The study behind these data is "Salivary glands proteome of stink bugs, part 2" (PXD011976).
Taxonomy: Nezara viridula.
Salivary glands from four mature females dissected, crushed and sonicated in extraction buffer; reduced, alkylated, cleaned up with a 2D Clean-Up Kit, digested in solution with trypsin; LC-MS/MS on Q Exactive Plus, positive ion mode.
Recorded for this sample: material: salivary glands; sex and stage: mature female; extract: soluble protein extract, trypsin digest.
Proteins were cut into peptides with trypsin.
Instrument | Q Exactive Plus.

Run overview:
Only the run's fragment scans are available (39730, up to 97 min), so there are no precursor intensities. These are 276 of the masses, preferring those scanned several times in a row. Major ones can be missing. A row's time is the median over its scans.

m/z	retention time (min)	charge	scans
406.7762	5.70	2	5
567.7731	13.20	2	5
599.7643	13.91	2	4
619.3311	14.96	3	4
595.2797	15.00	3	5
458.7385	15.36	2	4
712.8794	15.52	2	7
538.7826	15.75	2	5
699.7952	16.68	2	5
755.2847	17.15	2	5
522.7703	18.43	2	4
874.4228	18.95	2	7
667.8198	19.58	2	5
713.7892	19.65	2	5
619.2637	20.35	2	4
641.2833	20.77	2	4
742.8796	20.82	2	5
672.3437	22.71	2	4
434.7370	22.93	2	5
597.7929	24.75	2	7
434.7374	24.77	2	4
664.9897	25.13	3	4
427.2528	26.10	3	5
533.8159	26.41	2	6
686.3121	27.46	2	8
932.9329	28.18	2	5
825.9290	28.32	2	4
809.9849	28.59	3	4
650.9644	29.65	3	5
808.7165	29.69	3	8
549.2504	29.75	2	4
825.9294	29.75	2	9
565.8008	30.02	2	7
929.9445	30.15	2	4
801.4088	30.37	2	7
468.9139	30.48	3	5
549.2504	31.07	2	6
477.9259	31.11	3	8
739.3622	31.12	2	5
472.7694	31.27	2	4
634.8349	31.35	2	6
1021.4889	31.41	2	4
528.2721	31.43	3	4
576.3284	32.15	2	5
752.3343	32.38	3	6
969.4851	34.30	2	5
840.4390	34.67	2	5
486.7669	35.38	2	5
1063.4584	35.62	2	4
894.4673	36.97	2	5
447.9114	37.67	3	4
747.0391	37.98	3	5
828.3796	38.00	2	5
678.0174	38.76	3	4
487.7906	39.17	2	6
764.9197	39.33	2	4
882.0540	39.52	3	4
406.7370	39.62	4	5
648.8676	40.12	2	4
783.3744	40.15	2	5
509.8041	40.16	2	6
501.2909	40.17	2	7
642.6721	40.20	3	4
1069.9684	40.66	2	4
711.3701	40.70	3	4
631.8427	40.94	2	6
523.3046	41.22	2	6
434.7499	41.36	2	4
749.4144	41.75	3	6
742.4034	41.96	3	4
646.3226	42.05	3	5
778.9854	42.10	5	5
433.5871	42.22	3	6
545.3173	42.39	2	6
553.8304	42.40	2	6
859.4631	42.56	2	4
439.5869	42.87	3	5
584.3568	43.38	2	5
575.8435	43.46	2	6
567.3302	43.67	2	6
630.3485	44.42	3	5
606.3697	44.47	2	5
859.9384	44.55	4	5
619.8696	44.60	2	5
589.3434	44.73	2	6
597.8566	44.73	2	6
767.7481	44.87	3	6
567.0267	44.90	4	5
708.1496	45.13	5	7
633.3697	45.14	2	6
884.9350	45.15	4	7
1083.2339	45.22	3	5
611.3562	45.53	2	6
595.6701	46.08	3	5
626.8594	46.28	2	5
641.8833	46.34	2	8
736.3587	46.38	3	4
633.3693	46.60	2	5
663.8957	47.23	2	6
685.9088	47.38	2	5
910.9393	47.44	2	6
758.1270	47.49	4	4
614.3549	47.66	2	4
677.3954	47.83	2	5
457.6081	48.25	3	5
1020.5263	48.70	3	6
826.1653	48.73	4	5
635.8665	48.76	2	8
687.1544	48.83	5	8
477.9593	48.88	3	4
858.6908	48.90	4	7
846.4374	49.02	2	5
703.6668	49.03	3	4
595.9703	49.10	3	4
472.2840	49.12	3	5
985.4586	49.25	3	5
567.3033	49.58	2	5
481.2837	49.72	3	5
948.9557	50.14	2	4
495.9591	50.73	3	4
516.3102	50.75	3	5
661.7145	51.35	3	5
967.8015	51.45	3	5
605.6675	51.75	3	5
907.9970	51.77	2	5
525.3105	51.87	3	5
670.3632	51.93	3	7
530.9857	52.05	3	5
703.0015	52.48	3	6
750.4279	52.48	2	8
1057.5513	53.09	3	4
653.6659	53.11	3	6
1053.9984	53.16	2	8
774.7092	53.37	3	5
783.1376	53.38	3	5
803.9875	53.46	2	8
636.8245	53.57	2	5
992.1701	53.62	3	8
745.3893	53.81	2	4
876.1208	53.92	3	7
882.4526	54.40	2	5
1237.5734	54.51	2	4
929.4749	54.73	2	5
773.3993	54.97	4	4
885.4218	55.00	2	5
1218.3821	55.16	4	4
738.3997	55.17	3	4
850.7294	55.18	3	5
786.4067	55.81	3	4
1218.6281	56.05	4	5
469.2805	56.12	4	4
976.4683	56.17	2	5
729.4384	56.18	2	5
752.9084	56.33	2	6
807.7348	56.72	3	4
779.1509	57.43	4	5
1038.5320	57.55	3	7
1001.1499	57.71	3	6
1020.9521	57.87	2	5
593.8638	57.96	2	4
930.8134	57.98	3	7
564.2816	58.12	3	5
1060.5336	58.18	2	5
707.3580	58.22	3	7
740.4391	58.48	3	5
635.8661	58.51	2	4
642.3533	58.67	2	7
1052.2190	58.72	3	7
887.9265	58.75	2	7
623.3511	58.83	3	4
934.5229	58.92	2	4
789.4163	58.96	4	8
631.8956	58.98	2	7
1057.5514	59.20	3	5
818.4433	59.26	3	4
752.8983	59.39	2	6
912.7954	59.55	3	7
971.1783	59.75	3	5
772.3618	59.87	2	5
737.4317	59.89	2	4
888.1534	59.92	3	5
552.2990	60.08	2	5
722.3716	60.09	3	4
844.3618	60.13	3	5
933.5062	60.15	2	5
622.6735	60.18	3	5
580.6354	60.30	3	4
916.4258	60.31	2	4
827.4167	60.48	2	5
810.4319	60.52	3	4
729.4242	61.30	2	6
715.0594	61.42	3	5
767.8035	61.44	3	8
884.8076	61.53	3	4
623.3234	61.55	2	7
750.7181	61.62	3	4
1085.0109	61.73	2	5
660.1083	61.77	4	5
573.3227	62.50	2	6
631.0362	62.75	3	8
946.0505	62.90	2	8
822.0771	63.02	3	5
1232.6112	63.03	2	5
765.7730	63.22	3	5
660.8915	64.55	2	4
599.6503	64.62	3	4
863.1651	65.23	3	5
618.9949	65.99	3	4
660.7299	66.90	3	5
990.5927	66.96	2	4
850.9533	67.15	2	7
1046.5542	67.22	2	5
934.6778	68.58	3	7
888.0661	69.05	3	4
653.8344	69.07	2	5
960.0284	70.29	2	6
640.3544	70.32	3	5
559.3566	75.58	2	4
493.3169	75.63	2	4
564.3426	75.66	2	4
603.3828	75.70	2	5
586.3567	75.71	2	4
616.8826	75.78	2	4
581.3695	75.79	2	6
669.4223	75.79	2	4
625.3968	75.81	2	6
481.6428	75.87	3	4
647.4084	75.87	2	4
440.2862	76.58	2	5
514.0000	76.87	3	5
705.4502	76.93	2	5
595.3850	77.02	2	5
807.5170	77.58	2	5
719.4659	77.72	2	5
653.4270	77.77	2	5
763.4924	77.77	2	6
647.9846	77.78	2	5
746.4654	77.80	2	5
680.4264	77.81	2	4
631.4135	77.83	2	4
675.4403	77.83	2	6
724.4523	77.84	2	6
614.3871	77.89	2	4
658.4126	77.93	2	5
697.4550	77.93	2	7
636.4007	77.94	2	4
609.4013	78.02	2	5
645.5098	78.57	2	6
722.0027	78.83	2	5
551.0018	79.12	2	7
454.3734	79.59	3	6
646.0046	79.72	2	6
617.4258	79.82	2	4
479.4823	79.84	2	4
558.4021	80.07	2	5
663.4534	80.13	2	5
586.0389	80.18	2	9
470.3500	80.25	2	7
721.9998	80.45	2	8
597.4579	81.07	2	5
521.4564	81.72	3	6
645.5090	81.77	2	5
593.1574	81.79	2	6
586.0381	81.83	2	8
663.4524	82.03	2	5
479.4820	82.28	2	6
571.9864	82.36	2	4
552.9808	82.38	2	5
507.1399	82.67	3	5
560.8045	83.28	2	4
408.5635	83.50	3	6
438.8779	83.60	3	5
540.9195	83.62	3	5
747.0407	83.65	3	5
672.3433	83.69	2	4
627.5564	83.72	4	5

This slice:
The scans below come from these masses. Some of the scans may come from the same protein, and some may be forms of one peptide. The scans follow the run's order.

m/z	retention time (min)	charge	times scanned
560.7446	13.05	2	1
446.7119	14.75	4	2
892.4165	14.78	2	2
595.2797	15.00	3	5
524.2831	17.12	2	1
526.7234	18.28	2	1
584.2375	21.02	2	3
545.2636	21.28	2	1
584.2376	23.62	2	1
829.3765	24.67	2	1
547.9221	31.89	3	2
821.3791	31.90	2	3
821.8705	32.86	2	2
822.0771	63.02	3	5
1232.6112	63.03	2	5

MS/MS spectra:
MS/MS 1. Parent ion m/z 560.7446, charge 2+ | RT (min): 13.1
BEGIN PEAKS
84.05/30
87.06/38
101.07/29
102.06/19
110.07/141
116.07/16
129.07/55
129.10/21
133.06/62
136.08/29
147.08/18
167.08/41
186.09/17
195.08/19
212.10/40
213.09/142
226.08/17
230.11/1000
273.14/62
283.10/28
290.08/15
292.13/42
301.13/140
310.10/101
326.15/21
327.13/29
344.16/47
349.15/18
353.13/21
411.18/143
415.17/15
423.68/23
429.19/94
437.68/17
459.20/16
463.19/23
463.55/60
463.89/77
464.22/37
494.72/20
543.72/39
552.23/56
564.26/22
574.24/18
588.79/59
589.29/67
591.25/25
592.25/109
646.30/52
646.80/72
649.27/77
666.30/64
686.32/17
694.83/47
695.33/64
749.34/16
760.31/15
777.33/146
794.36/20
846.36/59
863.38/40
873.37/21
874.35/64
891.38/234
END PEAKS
Peak assignments:
| m/z | ion |
|---|---|
| 133.06 | y1+ |
| 230.11 | y2+ |
| 344.16 | y3+ |
| 301.13 | b2+ |
| 429.19 | b3+ |
| 592.25 | b4+ |
| 649.27 | b5+ |
| 777.33 | b6+ |
| 891.38 | b7+ |
| 494.72 | b8++ |
| 212.10 | y2-H2O+ |
| 213.09 | y2-NH3+ |
| 326.15 | y3-H2O+ |
| 327.13 | y3-NH3+ |
| 411.18 | b3-H2O+ |
| 574.24 | b4-H2O+ |
| 760.31 | b6-NH3+ |
| 873.37 | b7-H2O+ |
| 874.35 | b7-NH3+ |
| 437.68 | b7-NH3++ |
| 273.14 | a2+ |
| 564.26 | a4+ |
| 749.34 | a6+ |
| 863.38 | a7+ |
| 552.23 | parent-NH3++ |
| 186.09 | internal-GQ |
| 292.13 | internal-YQ |
| 349.15 | internal-QYG |
| 463.19 | internal-YGQN |
| 84.05 | immonium Q-NH3 |
| 87.06 | immonium N |
| 101.07 | immonium Q |
| 110.07 | immonium H |
| 136.08 | immonium Y |
Candidate: HYQYGQNPN (0.99)

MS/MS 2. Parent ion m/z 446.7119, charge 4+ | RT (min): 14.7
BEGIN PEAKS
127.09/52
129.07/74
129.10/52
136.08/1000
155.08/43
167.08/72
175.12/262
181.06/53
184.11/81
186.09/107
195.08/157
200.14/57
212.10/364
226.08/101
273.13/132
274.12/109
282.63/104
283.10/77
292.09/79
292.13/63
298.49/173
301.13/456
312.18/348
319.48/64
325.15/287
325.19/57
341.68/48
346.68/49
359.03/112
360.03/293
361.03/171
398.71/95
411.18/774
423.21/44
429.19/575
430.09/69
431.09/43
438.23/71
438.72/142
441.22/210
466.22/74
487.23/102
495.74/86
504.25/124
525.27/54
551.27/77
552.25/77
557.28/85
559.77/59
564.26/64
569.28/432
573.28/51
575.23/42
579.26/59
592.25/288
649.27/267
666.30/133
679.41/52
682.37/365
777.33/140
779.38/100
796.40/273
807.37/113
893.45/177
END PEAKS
Against scan 1, the neutral mass is about 663.34 Da heavier. The peaks in common include scan 1's b2+, b3+, b4+, b5+ and b6+. Shifted by that mass: scan 1's y1+ to 796.40 (y6+ here), y2+ to 893.45 (y7+ here).
Peak assignments:
| m/z | ion |
|---|---|
| 175.12 | y1+ |
| 312.18 | y2+ |
| 441.22 | y3+ |
| 569.28 | y4+ |
| 682.37 | y5+ |
| 341.68 | y5++ |
| 796.40 | y6+ |
| 398.71 | y6++ |
| 893.45 | y7+ |
| 298.49 | y7+++ |
| 504.25 | y8++ |
| 301.13 | b2+ |
| 429.19 | b3+ |
| 592.25 | b4+ |
| 649.27 | b5+ |
| 777.33 | b6+ |
| 423.21 | y3-H2O+ |
| 551.27 | y4-H2O+ |
| 552.25 | y4-NH3+ |
| 779.38 | y6-NH3+ |
| 438.23 | y7-H2O++ |
| 438.72 | y7-NH3++ |
| 495.74 | y8-NH3++ |
| 559.77 | y9-NH3++ |
| 411.18 | b3-H2O+ |
| 575.23 | b4-NH3+ |
| 273.13 | a2+ |
| 564.26 | a4+ |
| 184.11 | internal-NP-CO |
| 186.09 | internal-GQ |
| 212.10 | internal-NP |
| 292.13 | internal-YQ |
| 325.19 | internal-PNI |
| 136.08 | immonium Y |
Candidate: HYQYGQNPNIQEHR (0.99)

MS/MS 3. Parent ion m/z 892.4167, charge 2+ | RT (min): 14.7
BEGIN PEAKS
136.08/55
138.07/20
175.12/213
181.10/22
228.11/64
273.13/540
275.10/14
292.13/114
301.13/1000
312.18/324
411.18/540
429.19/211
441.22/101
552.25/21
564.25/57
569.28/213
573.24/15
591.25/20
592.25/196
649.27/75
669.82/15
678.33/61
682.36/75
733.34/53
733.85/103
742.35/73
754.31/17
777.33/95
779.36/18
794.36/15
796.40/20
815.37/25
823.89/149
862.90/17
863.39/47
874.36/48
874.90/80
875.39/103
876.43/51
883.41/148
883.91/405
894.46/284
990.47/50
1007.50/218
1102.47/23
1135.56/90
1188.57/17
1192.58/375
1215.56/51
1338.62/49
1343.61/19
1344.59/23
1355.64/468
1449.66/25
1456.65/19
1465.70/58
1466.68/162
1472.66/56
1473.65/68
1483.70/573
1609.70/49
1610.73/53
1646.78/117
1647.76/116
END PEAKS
The same neutral mass as scan 2, in a different charge state and at about the same time. Recurring here: scan 2's b5+, b6+, y1+, y2+, y3+, y4+, y5+ and y6+.
Peak assignments:
| m/z | ion |
|---|---|
| 175.12 | y1+ |
| 312.18 | y2+ |
| 441.22 | y3+ |
| 569.28 | y4+ |
| 682.36 | y5+ |
| 796.40 | y6+ |
| 1007.50 | y8+ |
| 1135.56 | y9+ |
| 1192.58 | y10+ |
| 1355.64 | y11+ |
| 678.33 | y11++ |
| 1483.70 | y12+ |
| 742.35 | y12++ |
| 1646.78 | y13+ |
| 823.89 | y13++ |
| 301.13 | b2+ |
| 429.19 | b3+ |
| 592.25 | b4+ |
| 649.27 | b5+ |
| 777.33 | b6+ |
| 1102.47 | b9+ |
| 1215.56 | b10+ |
| 1343.61 | b11+ |
| 1472.66 | b12+ |
| 1609.70 | b13+ |
| 552.25 | y4-NH3+ |
| 876.43 | y7-NH3+ |
| 990.47 | y8-NH3+ |
| 1338.62 | y11-NH3+ |
| 1465.70 | y12-H2O+ |
| 1466.68 | y12-NH3+ |
| 733.34 | y12-H2O++ |
| 733.85 | y12-NH3++ |
| 815.37 | y13-NH3++ |
| 411.18 | b3-H2O+ |
| 273.13 | a2+ |
| 564.25 | a4+ |
| 883.41 | parent-H2O++ |
| 883.91 | parent-NH3++ |
| 292.13 | internal-YQ |
| 136.08 | immonium Y |
Candidate: HYQYGQNPNIQEHR (0.99)

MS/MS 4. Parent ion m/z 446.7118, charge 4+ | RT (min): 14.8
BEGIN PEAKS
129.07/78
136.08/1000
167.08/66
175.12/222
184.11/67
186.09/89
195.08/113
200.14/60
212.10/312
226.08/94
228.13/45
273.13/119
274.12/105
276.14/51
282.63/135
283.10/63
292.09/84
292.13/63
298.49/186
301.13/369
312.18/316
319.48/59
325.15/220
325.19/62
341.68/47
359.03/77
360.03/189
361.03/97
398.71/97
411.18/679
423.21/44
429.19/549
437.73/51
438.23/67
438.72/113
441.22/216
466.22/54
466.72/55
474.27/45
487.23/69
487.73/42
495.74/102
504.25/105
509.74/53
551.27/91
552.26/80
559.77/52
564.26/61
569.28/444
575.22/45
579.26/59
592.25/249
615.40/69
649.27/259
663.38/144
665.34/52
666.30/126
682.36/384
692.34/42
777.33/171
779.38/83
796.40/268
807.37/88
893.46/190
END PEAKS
Same precursor as scan 2 and at about the same time. Shared peaks include scan 2's y4+, y5+, y5++, y6+, y6++, y7+, y7+++ and y8++.
Peak assignments:
| m/z | ion |
|---|---|
| 175.12 | y1+ |
| 312.18 | y2+ |
| 441.22 | y3+ |
| 569.28 | y4+ |
| 682.36 | y5+ |
| 341.68 | y5++ |
| 796.40 | y6+ |
| 398.71 | y6++ |
| 893.46 | y7+ |
| 298.49 | y7+++ |
| 504.25 | y8++ |
| 301.13 | b2+ |
| 429.19 | b3+ |
| 592.25 | b4+ |
| 649.27 | b5+ |
| 777.33 | b6+ |
| 423.21 | y3-H2O+ |
| 551.27 | y4-H2O+ |
| 276.14 | y4-H2O++ |
| 665.34 | y5-NH3+ |
| 779.38 | y6-NH3+ |
| 438.23 | y7-H2O++ |
| 438.72 | y7-NH3++ |
| 495.74 | y8-NH3++ |
| 559.77 | y9-NH3++ |
| 411.18 | b3-H2O+ |
| 575.22 | b4-NH3+ |
| 273.13 | a2+ |
| 564.26 | a4+ |
| 184.11 | internal-NP-CO |
| 186.09 | internal-GQ |
| 200.14 | internal-NI-CO |
| 212.10 | internal-NP |
| 228.13 | internal-NI |
| 292.13 | internal-YQ |
| 325.19 | internal-PNI |
| 136.08 | immonium Y |
Candidate: HYQYGQNPNIQEHR (0.99)

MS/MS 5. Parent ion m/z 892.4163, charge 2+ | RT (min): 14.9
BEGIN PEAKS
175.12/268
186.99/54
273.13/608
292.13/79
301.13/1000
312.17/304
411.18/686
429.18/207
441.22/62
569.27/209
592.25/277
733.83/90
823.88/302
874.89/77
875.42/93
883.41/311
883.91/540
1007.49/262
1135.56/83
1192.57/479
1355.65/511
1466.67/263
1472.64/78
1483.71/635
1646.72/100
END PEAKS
Same neutral mass as scan 4, in a different charge state and at about the same time. The peaks in common include that scan's b2+, b3+, b4+, y1+, y2+, y3+ and y4+.
Peak assignments:
| m/z | ion |
|---|---|
| 175.12 | y1+ |
| 312.17 | y2+ |
| 441.22 | y3+ |
| 569.27 | y4+ |
| 1007.49 | y8+ |
| 1135.56 | y9+ |
| 1192.57 | y10+ |
| 1355.65 | y11+ |
| 1483.71 | y12+ |
| 823.88 | y13++ |
| 301.13 | b2+ |
| 429.18 | b3+ |
| 592.25 | b4+ |
| 1472.64 | b12+ |
| 1466.67 | y12-NH3+ |
| 733.83 | y12-NH3++ |
| 411.18 | b3-H2O+ |
| 273.13 | a2+ |
| 883.41 | parent-H2O++ |
| 883.91 | parent-NH3++ |
| 292.13 | internal-YQ |
Candidate: HYQYGQNPNIQEHR (0.99)

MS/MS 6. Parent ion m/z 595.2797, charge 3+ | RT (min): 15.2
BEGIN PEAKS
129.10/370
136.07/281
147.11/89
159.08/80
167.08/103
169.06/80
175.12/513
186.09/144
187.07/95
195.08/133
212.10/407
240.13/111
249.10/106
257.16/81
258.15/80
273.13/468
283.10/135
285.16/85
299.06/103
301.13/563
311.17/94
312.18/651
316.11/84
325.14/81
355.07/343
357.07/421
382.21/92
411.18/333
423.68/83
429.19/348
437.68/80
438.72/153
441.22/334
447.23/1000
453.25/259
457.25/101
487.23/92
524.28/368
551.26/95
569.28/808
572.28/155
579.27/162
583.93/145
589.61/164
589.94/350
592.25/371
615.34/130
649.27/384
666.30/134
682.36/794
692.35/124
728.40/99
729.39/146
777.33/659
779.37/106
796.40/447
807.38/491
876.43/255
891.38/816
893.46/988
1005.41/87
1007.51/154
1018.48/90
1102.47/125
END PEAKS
Same neutral mass as scan 5, in a different charge state and at about the same time. The peaks in common include that scan's b2+, b3+, b4+, y1+, y2+, y3+, y4+ and y8+.
Peak assignments:
| m/z | ion |
|---|---|
| 175.12 | y1+ |
| 312.18 | y2+ |
| 441.22 | y3+ |
| 569.28 | y4+ |
| 682.36 | y5+ |
| 796.40 | y6+ |
| 893.46 | y7+ |
| 447.23 | y7++ |
| 1007.51 | y8+ |
| 301.13 | b2+ |
| 429.19 | b3+ |
| 592.25 | b4+ |
| 649.27 | b5+ |
| 325.14 | b5++ |
| 777.33 | b6+ |
| 891.38 | b7+ |
| 1102.47 | b9+ |
| 551.26 | y4-H2O+ |
| 779.37 | y6-NH3+ |
| 876.43 | y7-NH3+ |
| 438.72 | y7-NH3++ |
| 411.18 | b3-H2O+ |
| 437.68 | b7-NH3++ |
| 273.13 | a2+ |
| 589.61 | parent-NH3+++ |
| 186.09 | internal-GQ |
| 212.10 | internal-NP |
| 453.25 | internal-PNIQ |
| 136.07 | immonium Y |
Candidate: HYQYGQNPNIQEHR (0.99)

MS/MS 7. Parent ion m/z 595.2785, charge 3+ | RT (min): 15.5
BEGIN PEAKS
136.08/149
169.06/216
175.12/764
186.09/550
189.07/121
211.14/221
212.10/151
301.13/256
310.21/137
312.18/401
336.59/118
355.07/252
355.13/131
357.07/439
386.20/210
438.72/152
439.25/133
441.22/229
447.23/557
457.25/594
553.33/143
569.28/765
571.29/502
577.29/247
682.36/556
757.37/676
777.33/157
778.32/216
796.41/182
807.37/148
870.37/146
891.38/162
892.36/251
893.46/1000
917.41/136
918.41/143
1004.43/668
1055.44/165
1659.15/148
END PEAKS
The same precursor as scan 6 and at about the same time. Shared peaks include scan 6's y1+, y2+, y3+, y4+, y5+, y6+, y7+ and y7++.
Peak assignments:
| m/z | ion |
|---|---|
| 175.12 | y1+ |
| 312.18 | y2+ |
| 441.22 | y3+ |
| 569.28 | y4+ |
| 682.36 | y5+ |
| 796.41 | y6+ |
| 893.46 | y7+ |
| 447.23 | y7++ |
| 301.13 | b2+ |
| 777.33 | b6+ |
| 891.38 | b7+ |
| 438.72 | y7-NH3++ |
| 212.10 | internal-NP |
| 136.08 | immonium Y |
Candidate: HYQYGQNPNIQEHR (0.99)
Probable second peptide in the scan: GQSC(cam)WNGPQR, 2+, precursor 595.26. Ions: b2+ 186.09, y4+ 457.25, y6+ 757.37, y7+ 917.41, y8+ 1004.43

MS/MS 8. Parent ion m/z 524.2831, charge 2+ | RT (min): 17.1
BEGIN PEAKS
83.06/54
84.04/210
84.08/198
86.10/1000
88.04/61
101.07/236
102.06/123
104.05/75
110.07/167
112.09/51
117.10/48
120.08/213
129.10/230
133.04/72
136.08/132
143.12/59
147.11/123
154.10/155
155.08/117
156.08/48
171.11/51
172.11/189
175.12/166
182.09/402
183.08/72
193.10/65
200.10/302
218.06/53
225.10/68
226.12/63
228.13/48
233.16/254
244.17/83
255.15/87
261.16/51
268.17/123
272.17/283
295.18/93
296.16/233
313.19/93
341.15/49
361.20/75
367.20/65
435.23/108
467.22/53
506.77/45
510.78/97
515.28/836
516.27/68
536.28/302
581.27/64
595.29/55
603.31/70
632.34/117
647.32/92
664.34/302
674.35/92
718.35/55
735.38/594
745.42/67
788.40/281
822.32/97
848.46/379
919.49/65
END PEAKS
Peak assignments:
| m/z | ion |
|---|---|
| 175.12 | y1+ |
| 272.17 | y2+ |
| 435.23 | y3+ |
| 536.28 | y4+ |
| 664.34 | y5+ |
| 735.38 | y6+ |
| 848.46 | y7+ |
| 919.49 | y8+ |
| 200.10 | b2+ |
| 313.19 | b3+ |
| 255.15 | y2-NH3+ |
| 647.32 | y5-NH3+ |
| 718.35 | y6-NH3+ |
| 182.09 | b2-H2O+ |
| 183.08 | b2-NH3+ |
| 295.18 | b3-H2O+ |
| 296.16 | b3-NH3+ |
| 367.20 | b4-NH3+ |
| 101.07 | a1+ |
| 172.11 | a2+ |
| 515.28 | parent-H2O++ |
| 84.04 | immonium Q-NH3 |
| 86.10 | immonium L/I |
| 112.09 | immonium R-NH3 |
| 136.08 | immonium Y |
Candidate: QAIAQTYPR (0.99)

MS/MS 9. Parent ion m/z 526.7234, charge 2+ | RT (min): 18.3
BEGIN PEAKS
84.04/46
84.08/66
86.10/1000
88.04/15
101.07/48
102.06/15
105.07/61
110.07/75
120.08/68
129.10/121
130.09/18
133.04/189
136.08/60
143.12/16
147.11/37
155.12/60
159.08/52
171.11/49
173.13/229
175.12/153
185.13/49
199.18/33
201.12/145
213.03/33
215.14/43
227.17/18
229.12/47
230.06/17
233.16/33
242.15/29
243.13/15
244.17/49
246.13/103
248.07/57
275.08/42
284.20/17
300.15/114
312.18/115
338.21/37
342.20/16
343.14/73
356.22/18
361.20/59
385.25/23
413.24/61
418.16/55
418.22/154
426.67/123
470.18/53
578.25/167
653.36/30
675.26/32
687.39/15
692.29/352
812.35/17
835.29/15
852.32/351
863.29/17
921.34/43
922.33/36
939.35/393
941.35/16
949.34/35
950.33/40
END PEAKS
Peak assignments:
| m/z | ion |
|---|---|
| 175.12 | y1+ |
| 361.20 | y2+ |
| 418.22 | y3+ |
| 578.25 | y4+ |
| 692.29 | y5+ |
| 852.32 | y6+ |
| 426.67 | y6++ |
| 939.35 | y7+ |
| 470.18 | y7++ |
| 201.12 | b2+ |
| 675.26 | y5-NH3+ |
| 835.29 | y6-NH3+ |
| 418.16 | y6-NH3++ |
| 921.34 | y7-H2O+ |
| 922.33 | y7-NH3+ |
| 343.14 | b3-H2O+ |
| 173.13 | a2+ |
| 230.06 | internal-SC(cam)-H2O |
| 248.07 | internal-SC(cam) |
| 275.08 | internal-C(cam)N |
| 86.10 | immonium L/I |
| 133.04 | immonium C(cam) |
Candidate: LSC(cam)NC(cam)GWR (0.99)

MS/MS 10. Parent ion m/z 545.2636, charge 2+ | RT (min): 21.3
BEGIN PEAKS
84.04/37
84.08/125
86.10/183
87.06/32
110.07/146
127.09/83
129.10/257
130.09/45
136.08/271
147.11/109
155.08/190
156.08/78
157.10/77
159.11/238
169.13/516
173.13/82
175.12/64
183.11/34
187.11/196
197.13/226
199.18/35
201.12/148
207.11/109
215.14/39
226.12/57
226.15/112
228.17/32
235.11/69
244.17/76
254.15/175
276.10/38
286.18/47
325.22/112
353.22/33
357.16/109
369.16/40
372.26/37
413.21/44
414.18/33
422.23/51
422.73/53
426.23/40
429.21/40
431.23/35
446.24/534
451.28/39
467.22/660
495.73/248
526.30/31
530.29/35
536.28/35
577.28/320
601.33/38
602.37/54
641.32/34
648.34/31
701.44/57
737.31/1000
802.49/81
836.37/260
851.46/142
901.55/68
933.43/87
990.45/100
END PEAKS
Peak assignments:
| m/z | ion |
|---|---|
| 175.12 | y1+ |
| 446.24 | y4+ |
| 577.28 | y5+ |
| 737.31 | y6+ |
| 369.16 | y6++ |
| 836.37 | y7+ |
| 933.43 | y8+ |
| 467.22 | y8++ |
| 990.45 | y9+ |
| 495.73 | y9++ |
| 157.10 | b2+ |
| 254.15 | b3+ |
| 353.22 | b4+ |
| 429.21 | y4-NH3+ |
| 129.10 | a2+ |
| 226.15 | a3+ |
| 325.22 | a4+ |
| 127.09 | internal-GP-CO |
| 155.08 | internal-GP |
| 169.13 | internal-PV-CO |
| 197.13 | internal-PV |
| 357.16 | internal-PVC(cam) |
| 414.18 | internal-GPVC(cam) |
Candidate: VGPVC(cam)MPSSR (0.99)

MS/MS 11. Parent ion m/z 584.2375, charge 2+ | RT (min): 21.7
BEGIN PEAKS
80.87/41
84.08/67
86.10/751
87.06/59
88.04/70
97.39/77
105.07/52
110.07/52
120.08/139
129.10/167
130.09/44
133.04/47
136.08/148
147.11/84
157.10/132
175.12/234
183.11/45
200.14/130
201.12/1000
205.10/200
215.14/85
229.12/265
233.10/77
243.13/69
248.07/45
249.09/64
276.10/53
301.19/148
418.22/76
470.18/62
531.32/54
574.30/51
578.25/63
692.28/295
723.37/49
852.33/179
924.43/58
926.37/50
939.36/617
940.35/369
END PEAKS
Relative to scan 9, this peptide measures about 115.03 Da heavier. Recurring here: scan 9's y1+, y3+, y4+, y5+, y6+, y7+ and y7++.
Peak assignments:
| m/z | ion |
|---|---|
| 175.12 | y1+ |
| 418.22 | y3+ |
| 578.25 | y4+ |
| 692.28 | y5+ |
| 852.33 | y6+ |
| 939.36 | y7+ |
| 470.18 | y7++ |
| 229.12 | b2+ |
| 88.04 | a1+ |
| 201.12 | a2+ |
| 248.07 | internal-SC(cam) |
| 86.10 | immonium L/I |
| 87.06 | immonium N |
| 133.04 | immonium C(cam) |
Candidate: DLSC(cam)NC(cam)GWR (0.99)

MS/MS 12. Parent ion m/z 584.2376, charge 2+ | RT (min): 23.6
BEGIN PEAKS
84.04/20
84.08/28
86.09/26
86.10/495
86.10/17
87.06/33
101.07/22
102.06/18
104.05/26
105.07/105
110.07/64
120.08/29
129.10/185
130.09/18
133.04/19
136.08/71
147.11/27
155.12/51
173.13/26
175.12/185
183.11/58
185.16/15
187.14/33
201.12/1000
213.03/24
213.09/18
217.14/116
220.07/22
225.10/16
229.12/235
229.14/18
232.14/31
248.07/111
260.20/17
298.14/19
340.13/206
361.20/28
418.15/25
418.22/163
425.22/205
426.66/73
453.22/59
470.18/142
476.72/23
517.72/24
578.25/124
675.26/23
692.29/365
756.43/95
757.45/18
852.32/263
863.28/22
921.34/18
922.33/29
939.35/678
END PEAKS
Same precursor as scan 11, but 2 min later. Shared peaks include scan 11's b2+, y1+, y3+, y4+, y5+, y6+, y7+ and y7++.
Peak assignments:
| m/z | ion |
|---|---|
| 175.12 | y1+ |
| 361.20 | y2+ |
| 418.22 | y3+ |
| 578.25 | y4+ |
| 692.29 | y5+ |
| 852.32 | y6+ |
| 426.66 | y6++ |
| 939.35 | y7+ |
| 470.18 | y7++ |
| 229.12 | b2+ |
| 675.26 | y5-NH3+ |
| 418.15 | y6-NH3++ |
| 921.34 | y7-H2O+ |
| 922.33 | y7-NH3+ |
| 517.72 | y8-H2O++ |
| 298.14 | b3-H2O+ |
| 201.12 | a2+ |
| 220.07 | internal-SC(cam)-CO |
| 248.07 | internal-SC(cam) |
| 86.10 | immonium L/I |
| 87.06 | immonium N |
| 133.04 | immonium C(cam) |
Candidate: DLSC(cam)NC(cam)GWR (0.99)

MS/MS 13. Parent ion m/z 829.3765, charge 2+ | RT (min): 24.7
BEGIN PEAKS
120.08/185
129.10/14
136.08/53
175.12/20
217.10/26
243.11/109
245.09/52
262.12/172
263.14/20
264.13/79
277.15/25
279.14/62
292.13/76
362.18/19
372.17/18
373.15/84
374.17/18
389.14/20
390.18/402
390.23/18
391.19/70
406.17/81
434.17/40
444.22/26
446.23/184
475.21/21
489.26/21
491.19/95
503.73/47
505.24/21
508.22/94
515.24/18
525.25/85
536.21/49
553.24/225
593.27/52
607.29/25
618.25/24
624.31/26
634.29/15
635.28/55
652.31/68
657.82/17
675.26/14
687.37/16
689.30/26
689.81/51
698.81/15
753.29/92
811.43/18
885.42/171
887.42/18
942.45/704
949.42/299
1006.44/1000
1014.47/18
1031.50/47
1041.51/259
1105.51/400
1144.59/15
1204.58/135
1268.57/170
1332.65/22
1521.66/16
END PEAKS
Peak assignments:
| m/z | ion |
|---|---|
| 175.12 | y1+ |
| 446.23 | y4+ |
| 593.27 | y5+ |
| 949.42 | y8+ |
| 475.21 | y8++ |
| 1006.44 | y9+ |
| 503.73 | y9++ |
| 1105.51 | y10+ |
| 1268.57 | y11+ |
| 698.81 | y12++ |
| 262.12 | b2+ |
| 390.18 | b3+ |
| 553.24 | b4+ |
| 652.31 | b5+ |
| 689.30 | y6-CH4SO+ |
| 885.42 | y8-CH4SO+ |
| 942.45 | y9-CH4SO+ |
| 1041.51 | y10-CH4SO+ |
| 1204.58 | y11-CH4SO+ |
| 689.81 | y12-H2O++ |
| 245.09 | b2-NH3+ |
| 372.17 | b3-H2O+ |
| 373.15 | b3-NH3+ |
| 536.21 | b4-NH3+ |
| 634.29 | b5-H2O+ |
| 635.28 | b5-NH3+ |
| 362.18 | a3+ |
| 624.31 | a5+ |
| 243.11 | internal-NQ |
| 263.14 | internal-YV |
| 264.13 | internal-QY-CO |
| 292.13 | internal-QY |
| 406.17 | internal-NQY |
| 505.24 | internal-NQYV |
| 120.08 | immonium F |
| 136.08 | immonium Y |
Candidate: FNQYVGPVC(cam)M(ox)PSSR (0.99)

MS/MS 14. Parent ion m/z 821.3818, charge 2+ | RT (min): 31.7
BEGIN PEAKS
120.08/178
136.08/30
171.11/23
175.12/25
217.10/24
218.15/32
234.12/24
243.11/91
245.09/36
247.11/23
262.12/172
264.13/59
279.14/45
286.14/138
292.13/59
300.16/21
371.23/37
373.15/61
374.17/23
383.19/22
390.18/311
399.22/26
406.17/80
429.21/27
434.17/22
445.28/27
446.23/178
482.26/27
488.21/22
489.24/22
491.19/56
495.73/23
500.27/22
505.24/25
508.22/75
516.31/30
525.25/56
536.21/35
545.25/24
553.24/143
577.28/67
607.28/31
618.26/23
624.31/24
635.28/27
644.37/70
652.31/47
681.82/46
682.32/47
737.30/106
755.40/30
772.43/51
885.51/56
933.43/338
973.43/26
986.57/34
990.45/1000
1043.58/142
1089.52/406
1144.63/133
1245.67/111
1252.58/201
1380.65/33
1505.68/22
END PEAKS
Relative to scan 13, this peptide measures about 15.99 Da lighter. Shared peaks include scan 13's b2+, b3+, b4+, b5+, y1+ and y4+. Moved by the same mass, divided by the ion's charge: scan 13's y5+ to 577.28, y8+ to 933.43, y9+ to 990.45, y9++ to 495.73, y10+ to 1089.52.
Peak assignments:
| m/z | ion |
|---|---|
| 175.12 | y1+ |
| 446.23 | y4+ |
| 577.28 | y5+ |
| 737.30 | y6+ |
| 933.43 | y8+ |
| 990.45 | y9+ |
| 495.73 | y9++ |
| 1089.52 | y10+ |
| 1252.58 | y11+ |
| 1380.65 | y12+ |
| 262.12 | b2+ |
| 390.18 | b3+ |
| 553.24 | b4+ |
| 652.31 | b5+ |
| 429.21 | y4-NH3+ |
| 973.43 | y9-NH3+ |
| 681.82 | y12-H2O++ |
| 245.09 | b2-NH3+ |
| 373.15 | b3-NH3+ |
| 536.21 | b4-NH3+ |
| 635.28 | b5-NH3+ |
| 234.12 | a2+ |
| 525.25 | a4+ |
| 624.31 | a5+ |
| 243.11 | internal-NQ |
| 264.13 | internal-QY-CO |
| 292.13 | internal-QY |
| 406.17 | internal-NQY |
| 505.24 | internal-NQYV |
| 120.08 | immonium F |
| 136.08 | immonium Y |
| 682.32 | y12-H2O++ M+1 |
Candidate: FNQYVGPVC(cam)MPSSR (0.99)

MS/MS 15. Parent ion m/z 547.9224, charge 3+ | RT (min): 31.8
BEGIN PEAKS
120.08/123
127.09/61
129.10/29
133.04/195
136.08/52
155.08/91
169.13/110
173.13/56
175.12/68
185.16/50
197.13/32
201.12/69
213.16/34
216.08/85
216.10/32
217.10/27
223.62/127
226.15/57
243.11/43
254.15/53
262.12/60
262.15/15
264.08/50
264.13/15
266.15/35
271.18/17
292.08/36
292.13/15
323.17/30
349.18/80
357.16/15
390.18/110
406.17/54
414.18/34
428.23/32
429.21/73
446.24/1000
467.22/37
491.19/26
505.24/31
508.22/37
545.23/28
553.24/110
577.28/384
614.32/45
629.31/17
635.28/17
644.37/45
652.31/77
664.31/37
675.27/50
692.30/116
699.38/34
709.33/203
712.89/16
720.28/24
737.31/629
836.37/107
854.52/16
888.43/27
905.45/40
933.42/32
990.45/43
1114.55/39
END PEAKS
Same neutral mass as scan 14, at another charge and at about the same time. The peaks in common include scan 14's b4+, b5+, y1+, y4+, y5+, y6+, y8+ and y9+.
Peak assignments:
| m/z | ion |
|---|---|
| 175.12 | y1+ |
| 262.15 | y2+ |
| 349.18 | y3+ |
| 446.24 | y4+ |
| 223.62 | y4++ |
| 577.28 | y5+ |
| 737.31 | y6+ |
| 836.37 | y7+ |
| 933.42 | y8+ |
| 467.22 | y8++ |
| 990.45 | y9+ |
| 262.12 | b2+ |
| 390.18 | b3+ |
| 553.24 | b4+ |
| 652.31 | b5+ |
| 709.33 | b6+ |
| 905.45 | b8+ |
| 428.23 | y4-H2O+ |
| 429.21 | y4-NH3+ |
| 720.28 | y6-NH3+ |
| 635.28 | b5-NH3+ |
| 692.30 | b6-NH3+ |
| 888.43 | b8-NH3+ |
| 127.09 | internal-GP-CO |
| 155.08 | internal-GP |
| 169.13 | internal-PV-CO |
| 197.13 | internal-PV |
| 243.11 | internal-NQ |
| 254.15 | internal-VGP |
| 264.08 | internal-C(cam)M-CO |
| 264.13 | internal-QY-CO |
| 292.08 | internal-C(cam)M |
| 292.13 | internal-QY |
| 357.16 | internal-PVC(cam) |
| 406.17 | internal-NQY |
| 414.18 | internal-GPVC(cam) |
| 505.24 | internal-NQYV |
| 120.08 | immonium F |
| 133.04 | immonium C(cam) |
| 136.08 | immonium Y |
Candidate: FNQYVGPVC(cam)MPSSR (0.99)

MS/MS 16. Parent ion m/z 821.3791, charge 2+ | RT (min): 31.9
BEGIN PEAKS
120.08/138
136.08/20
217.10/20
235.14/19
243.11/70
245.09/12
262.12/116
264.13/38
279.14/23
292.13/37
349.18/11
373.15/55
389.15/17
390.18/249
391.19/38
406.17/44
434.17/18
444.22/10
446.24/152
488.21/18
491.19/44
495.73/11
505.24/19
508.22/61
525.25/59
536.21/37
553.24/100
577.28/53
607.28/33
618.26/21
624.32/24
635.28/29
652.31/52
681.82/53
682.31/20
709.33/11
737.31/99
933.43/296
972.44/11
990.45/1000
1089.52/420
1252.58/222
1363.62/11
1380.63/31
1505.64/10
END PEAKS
The same neutral mass as scan 15, in a different charge state and at about the same time. Shared peaks include scan 15's b5+, b6+, y3+, y4+, y5+, y6+, y8+ and y9+.
Peak assignments:
| m/z | ion |
|---|---|
| 349.18 | y3+ |
| 446.24 | y4+ |
| 577.28 | y5+ |
| 737.31 | y6+ |
| 933.43 | y8+ |
| 990.45 | y9+ |
| 495.73 | y9++ |
| 1089.52 | y10+ |
| 1252.58 | y11+ |
| 262.12 | b2+ |
| 390.18 | b3+ |
| 553.24 | b4+ |
| 652.31 | b5+ |
| 709.33 | b6+ |
| 972.44 | y9-H2O+ |
| 1363.62 | y12-NH3+ |
| 681.82 | y12-H2O++ |
| 682.31 | y12-NH3++ |
| 245.09 | b2-NH3+ |
| 373.15 | b3-NH3+ |
| 536.21 | b4-NH3+ |
| 635.28 | b5-NH3+ |
| 525.25 | a4+ |
| 624.32 | a5+ |
| 243.11 | internal-NQ |
| 264.13 | internal-QY-CO |
| 292.13 | internal-QY |
| 406.17 | internal-NQY |
| 505.24 | internal-NQYV |
| 120.08 | immonium F |
| 136.08 | immonium Y |
Candidate: FNQYVGPVC(cam)MPSSR (0.99)

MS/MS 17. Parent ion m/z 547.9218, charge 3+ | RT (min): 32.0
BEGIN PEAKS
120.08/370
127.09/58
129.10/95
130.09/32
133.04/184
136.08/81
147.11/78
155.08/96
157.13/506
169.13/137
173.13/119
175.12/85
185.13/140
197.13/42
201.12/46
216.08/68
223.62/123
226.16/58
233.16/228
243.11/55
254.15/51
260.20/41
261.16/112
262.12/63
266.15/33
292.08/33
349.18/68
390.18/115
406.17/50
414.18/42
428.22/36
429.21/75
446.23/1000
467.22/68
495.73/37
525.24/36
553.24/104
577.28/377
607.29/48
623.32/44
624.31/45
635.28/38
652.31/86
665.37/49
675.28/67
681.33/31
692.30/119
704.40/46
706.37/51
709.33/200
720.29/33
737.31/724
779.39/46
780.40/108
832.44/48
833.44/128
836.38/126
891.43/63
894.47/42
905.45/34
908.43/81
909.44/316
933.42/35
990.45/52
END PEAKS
Same neutral mass as scan 16, at another charge and at about the same time. The peaks in common include that scan's b6+, y3+, y4+, y5+, y6+, y8+, y9+ and y9++.
Peak assignments:
| m/z | ion |
|---|---|
| 175.12 | y1+ |
| 349.18 | y3+ |
| 446.23 | y4+ |
| 223.62 | y4++ |
| 577.28 | y5+ |
| 737.31 | y6+ |
| 836.38 | y7+ |
| 933.42 | y8+ |
| 467.22 | y8++ |
| 990.45 | y9+ |
| 495.73 | y9++ |
| 262.12 | b2+ |
| 390.18 | b3+ |
| 553.24 | b4+ |
| 652.31 | b5+ |
| 709.33 | b6+ |
| 905.45 | b8+ |
| 428.22 | y4-H2O+ |
| 429.21 | y4-NH3+ |
| 635.28 | b5-NH3+ |
| 692.30 | b6-NH3+ |
| 525.24 | a4+ |
| 624.31 | a5+ |
| 681.33 | a6+ |
| 127.09 | internal-GP-CO |
| 155.08 | internal-GP |
| 169.13 | internal-PV-CO |
| 197.13 | internal-PV |
| 243.11 | internal-NQ |
| 254.15 | internal-VGP |
| 292.08 | internal-C(cam)M |
| 406.17 | internal-NQY |
| 414.18 | internal-GPVC(cam) |
| 120.08 | immonium F |
| 133.04 | immonium C(cam) |
| 136.08 | immonium Y |
Candidate: FNQYVGPVC(cam)MPSSR (0.99)

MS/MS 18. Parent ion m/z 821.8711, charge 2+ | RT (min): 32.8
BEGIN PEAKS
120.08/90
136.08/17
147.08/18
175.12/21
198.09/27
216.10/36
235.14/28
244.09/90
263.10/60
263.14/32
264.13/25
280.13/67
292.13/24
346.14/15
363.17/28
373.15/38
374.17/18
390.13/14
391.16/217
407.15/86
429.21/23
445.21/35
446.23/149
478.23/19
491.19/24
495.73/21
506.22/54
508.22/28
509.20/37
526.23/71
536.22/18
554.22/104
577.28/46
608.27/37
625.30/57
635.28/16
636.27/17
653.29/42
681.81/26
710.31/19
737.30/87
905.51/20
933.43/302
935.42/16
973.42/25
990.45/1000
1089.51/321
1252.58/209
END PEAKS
Relative to scan 14, the neutral mass is about 0.98 Da heavier. Shared peaks include scan 14's y4+, y5+, y6+, y8+, y9+, y9++, y10+ and y11+. Shifted by that mass: scan 14's b2+ to 263.10, b3+ to 391.16, b4+ to 554.22, b5+ to 653.29.
Peak assignments:
| m/z | ion |
|---|---|
| 175.12 | y1+ |
| 446.23 | y4+ |
| 577.28 | y5+ |
| 737.30 | y6+ |
| 933.43 | y8+ |
| 990.45 | y9+ |
| 495.73 | y9++ |
| 1089.51 | y10+ |
| 1252.58 | y11+ |
| 263.10 | b2+ |
| 391.16 | b3+ |
| 554.22 | b4+ |
| 653.29 | b5+ |
| 710.31 | b6+ |
| 429.21 | y4-NH3+ |
| 973.42 | y9-NH3+ |
| 681.81 | y12-H2O++ |
| 373.15 | b3-H2O+ |
| 536.22 | b4-H2O+ |
| 635.28 | b5-H2O+ |
| 636.27 | b5-NH3+ |
| 363.17 | a3+ |
| 526.23 | a4+ |
| 625.30 | a5+ |
| 216.10 | internal-N(deam)Q-CO |
| 235.14 | internal-YV-CO |
| 244.09 | internal-N(deam)Q |
| 263.14 | internal-YV |
| 264.13 | internal-QY-CO |
| 292.13 | internal-QY |
| 407.15 | internal-N(deam)QY |
| 506.22 | internal-N(deam)QYV |
| 120.08 | immonium F |
| 136.08 | immonium Y |
Candidate: FN(deam)QYVGPVC(cam)MPSSR (0.98)

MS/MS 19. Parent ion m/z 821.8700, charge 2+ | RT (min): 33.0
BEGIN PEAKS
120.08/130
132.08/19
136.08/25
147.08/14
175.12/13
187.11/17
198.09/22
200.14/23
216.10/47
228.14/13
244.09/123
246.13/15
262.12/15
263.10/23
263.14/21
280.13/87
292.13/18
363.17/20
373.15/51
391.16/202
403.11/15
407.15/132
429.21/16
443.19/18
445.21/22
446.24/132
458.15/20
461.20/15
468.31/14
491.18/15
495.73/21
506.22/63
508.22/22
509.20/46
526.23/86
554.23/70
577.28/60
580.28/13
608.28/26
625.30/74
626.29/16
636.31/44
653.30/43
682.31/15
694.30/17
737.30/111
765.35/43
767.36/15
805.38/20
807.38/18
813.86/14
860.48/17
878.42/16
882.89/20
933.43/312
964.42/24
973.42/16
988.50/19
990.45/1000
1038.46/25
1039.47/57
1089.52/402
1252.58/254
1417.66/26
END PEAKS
The same precursor as scan 18 and at about the same time. Shared peaks include scan 18's y4+, y5+, y6+, y8+, y9+, y9++, y10+ and y11+.
Peak assignments:
| m/z | ion |
|---|---|
| 175.12 | y1+ |
| 446.24 | y4+ |
| 577.28 | y5+ |
| 737.30 | y6+ |
| 933.43 | y8+ |
| 990.45 | y9+ |
| 495.73 | y9++ |
| 1089.52 | y10+ |
| 1252.58 | y11+ |
| 263.10 | b2+ |
| 391.16 | b3+ |
| 554.23 | b4+ |
| 653.30 | b5+ |
| 429.21 | y4-NH3+ |
| 973.42 | y9-NH3+ |
| 682.31 | y12-NH3++ |
| 373.15 | b3-H2O+ |
| 363.17 | a3+ |
| 526.23 | a4+ |
| 625.30 | a5+ |
| 216.10 | internal-N(deam)Q-CO |
| 244.09 | internal-N(deam)Q |
| 263.14 | internal-YV |
| 292.13 | internal-QY |
| 407.15 | internal-N(deam)QY |
| 506.22 | internal-N(deam)QYV |
| 120.08 | immonium F |
| 136.08 | immonium Y |
Candidate: FN(deam)QYVGPVC(cam)MPSSR (0.98)

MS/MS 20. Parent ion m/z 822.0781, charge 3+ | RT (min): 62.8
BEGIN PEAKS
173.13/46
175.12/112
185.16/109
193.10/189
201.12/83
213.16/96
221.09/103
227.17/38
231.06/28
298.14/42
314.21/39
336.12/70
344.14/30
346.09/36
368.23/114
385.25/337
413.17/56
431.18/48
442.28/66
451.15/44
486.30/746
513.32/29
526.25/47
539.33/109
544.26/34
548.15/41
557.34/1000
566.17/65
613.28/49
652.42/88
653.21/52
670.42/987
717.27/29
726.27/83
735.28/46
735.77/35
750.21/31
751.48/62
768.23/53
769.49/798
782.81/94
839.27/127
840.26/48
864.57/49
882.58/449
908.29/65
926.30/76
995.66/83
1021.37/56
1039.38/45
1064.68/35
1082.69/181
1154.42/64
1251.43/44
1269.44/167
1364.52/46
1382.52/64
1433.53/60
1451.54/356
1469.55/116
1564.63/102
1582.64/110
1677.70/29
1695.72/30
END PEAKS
Peak assignments:
| m/z | ion |
|---|---|
| 175.12 | y1+ |
| 385.25 | y3+ |
| 486.30 | y4+ |
| 557.34 | y5+ |
| 670.42 | y6+ |
| 769.49 | y7+ |
| 882.58 | y8+ |
| 995.66 | y9+ |
| 1082.69 | y10+ |
| 221.09 | b2+ |
| 336.12 | b3+ |
| 451.15 | b4+ |
| 566.17 | b5+ |
| 653.21 | b6+ |
| 768.23 | b7+ |
| 839.27 | b8+ |
| 926.30 | b9+ |
| 1039.38 | b10+ |
| 1154.42 | b11+ |
| 1269.44 | b12+ |
| 1382.52 | b13+ |
| 1469.55 | b14+ |
| 1582.64 | b15+ |
| 1695.72 | b16+ |
| 368.23 | y3-NH3+ |
| 539.33 | y5-H2O+ |
| 652.42 | y6-H2O+ |
| 751.48 | y7-H2O+ |
| 864.57 | y8-H2O+ |
| 1064.68 | y10-H2O+ |
| 750.21 | b7-H2O+ |
| 908.29 | b9-H2O+ |
| 1021.37 | b10-H2O+ |
| 1251.43 | b12-H2O+ |
| 1364.52 | b13-H2O+ |
| 1451.54 | b14-H2O+ |
| 1564.63 | b15-H2O+ |
| 1677.70 | b16-H2O+ |
| 193.10 | a2+ |
| 173.13 | internal-SL-CO |
| 185.16 | internal-LV-CO |
| 201.12 | internal-SL |
| 213.16 | internal-LV |
| 227.17 | internal-IL |
| 231.06 | internal-DD |
| 314.21 | internal-ISI |
| 344.14 | internal-LDD |
| 346.09 | internal-DDD |
| 431.18 | internal-SLDD |
Candidate: GYDDDSDASLDDISILVLATPIR (0.99)

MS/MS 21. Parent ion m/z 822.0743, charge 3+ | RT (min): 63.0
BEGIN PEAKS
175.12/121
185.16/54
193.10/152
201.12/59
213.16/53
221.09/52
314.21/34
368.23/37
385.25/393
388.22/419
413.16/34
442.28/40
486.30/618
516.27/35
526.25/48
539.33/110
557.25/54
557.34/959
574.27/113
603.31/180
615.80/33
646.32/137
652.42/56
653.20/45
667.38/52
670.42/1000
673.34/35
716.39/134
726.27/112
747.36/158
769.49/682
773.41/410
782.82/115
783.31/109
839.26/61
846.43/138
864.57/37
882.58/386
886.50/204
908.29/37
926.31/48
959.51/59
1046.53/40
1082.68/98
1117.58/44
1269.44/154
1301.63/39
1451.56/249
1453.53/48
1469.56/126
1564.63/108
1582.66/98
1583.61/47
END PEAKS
Same precursor as scan 20 and at about the same time. Shared peaks include scan 20's y1+, y3+, y4+, y5+, y6+, y7+, y8+ and y10+.
Peak assignments:
| m/z | ion |
|---|---|
| 175.12 | y1+ |
| 385.25 | y3+ |
| 486.30 | y4+ |
| 557.34 | y5+ |
| 670.42 | y6+ |
| 769.49 | y7+ |
| 882.58 | y8+ |
| 1082.68 | y10+ |
| 221.09 | b2+ |
| 653.20 | b6+ |
| 839.26 | b8+ |
| 926.31 | b9+ |
| 1269.44 | b12+ |
| 1469.56 | b14+ |
| 1582.66 | b15+ |
| 368.23 | y3-NH3+ |
| 539.33 | y5-H2O+ |
| 652.42 | y6-H2O+ |
| 864.57 | y8-H2O+ |
| 908.29 | b9-H2O+ |
| 1451.56 | b14-H2O+ |
| 1564.63 | b15-H2O+ |
| 193.10 | a2+ |
| 185.16 | internal-LV-CO |
| 201.12 | internal-SL |
| 213.16 | internal-LV |
| 314.21 | internal-ISI |
Candidate: GYDDDSDASLDDISILVLATPIR (0.99)

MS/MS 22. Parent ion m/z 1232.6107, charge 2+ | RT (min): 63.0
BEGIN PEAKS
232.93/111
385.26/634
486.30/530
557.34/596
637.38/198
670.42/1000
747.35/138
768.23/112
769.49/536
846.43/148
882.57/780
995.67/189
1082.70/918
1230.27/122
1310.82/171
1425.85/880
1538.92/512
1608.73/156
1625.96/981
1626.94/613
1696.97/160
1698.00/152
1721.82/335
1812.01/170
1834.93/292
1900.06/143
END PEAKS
Same neutral mass as scan 20, in a different charge state and at about the same time. The peaks in common include scan 20's y3+, y4+, y5+, y6+, y7+, y8+, y9+ and y10+.
Peak assignments:
| m/z | ion |
|---|---|
| 385.26 | y3+ |
| 486.30 | y4+ |
| 557.34 | y5+ |
| 670.42 | y6+ |
| 769.49 | y7+ |
| 882.57 | y8+ |
| 995.67 | y9+ |
| 1082.70 | y10+ |
| 1310.82 | y12+ |
| 1425.85 | y13+ |
| 1538.92 | y14+ |
| 1625.96 | y15+ |
| 1696.97 | y16+ |
| 1812.01 | y17+ |
| 768.23 | b7+ |
Candidate: GYDDDSDASLDDISILVLATPIR (0.99)

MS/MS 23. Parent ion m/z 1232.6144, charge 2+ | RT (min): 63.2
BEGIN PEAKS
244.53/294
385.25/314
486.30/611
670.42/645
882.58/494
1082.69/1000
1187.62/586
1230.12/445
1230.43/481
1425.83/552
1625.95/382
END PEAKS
The same neutral mass as scan 20, in a different charge state and at about the same time. Shared peaks include scan 20's y3+, y4+, y6+, y8+ and y10+.
Peak assignments:
| m/z | ion |
|---|---|
| 385.25 | y3+ |
| 486.30 | y4+ |
| 670.42 | y6+ |
| 882.58 | y8+ |
| 1082.69 | y10+ |
| 1425.83 | y13+ |
| 1625.95 | y15+ |
Candidate: GYDDDSDASLDDISILVLATPIR (0.90)

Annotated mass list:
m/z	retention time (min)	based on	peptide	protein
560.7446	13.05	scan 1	HYQYGQNPN	a variant or close relative of Peptidase S1 domain-containing protein (A0A9P0HFB8)
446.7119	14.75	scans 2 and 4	HYQYGQNPNIQEHR	a variant or close relative of Peptidase S1 domain-containing protein (A0A9P0HFB8)
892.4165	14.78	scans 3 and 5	HYQYGQNPNIQEHR	a variant or close relative of Peptidase S1 domain-containing protein (A0A9P0HFB8)
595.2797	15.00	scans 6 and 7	HYQYGQNPNIQEHR	a variant or close relative of Peptidase S1 domain-containing protein (A0A9P0HFB8)
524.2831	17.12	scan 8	QAIAQTYPR	a variant or close relative of Peptidase S1 domain-containing protein (A0A9P0HFB8)
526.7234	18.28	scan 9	LSC(cam)NC(cam)GWR	Peptidase S1 domain-containing protein (A0A9P0HFB8)
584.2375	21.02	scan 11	DLSC(cam)NC(cam)GWR	a variant or close relative of Peptidase S1 domain-containing protein (A0A9P0HFB8)
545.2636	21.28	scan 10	VGPVC(cam)MPSSR	a variant or close relative of Peptidase S1 domain-containing protein (A0A9P0HFB8)
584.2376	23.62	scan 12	DLSC(cam)NC(cam)GWR	a variant or close relative of Peptidase S1 domain-containing protein (A0A9P0HFB8)
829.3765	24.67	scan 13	FNQYVGPVC(cam)M(ox)PSSR	a variant or close relative of Peptidase S1 domain-containing protein (A0A9P0HFB8)
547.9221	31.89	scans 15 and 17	FNQYVGPVC(cam)MPSSR	a variant or close relative of Peptidase S1 domain-containing protein (A0A9P0HFB8)
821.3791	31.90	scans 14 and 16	FNQYVGPVC(cam)MPSSR	a variant or close relative of Peptidase S1 domain-containing protein (A0A9P0HFB8)
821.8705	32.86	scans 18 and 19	FN(deam)QYVGPVC(cam)MPSSR	a variant or close relative of Peptidase S1 domain-containing protein (A0A9P0HFB8)
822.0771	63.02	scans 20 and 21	GYDDDSDASLDDISILVLATPIR	a variant or close relative of Peptidase S1 domain-containing protein (A0A9P0HFB8)
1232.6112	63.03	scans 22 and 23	GYDDDSDASLDDISILVLATPIR	a variant or close relative of Peptidase S1 domain-containing protein (A0A9P0HFB8)

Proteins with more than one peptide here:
- Scans 1, 2, 3, 4, 5, 6, 7, 8, 9, 10, 11, 12, 13, 14, 15, 16, 17, 18, 19, 20, 21, 22 and 23: 8 peptides of Peptidase S1 domain-containing protein (NEZAVI_LOCUS10082, A0A9P0HFB8) or of its close relatives.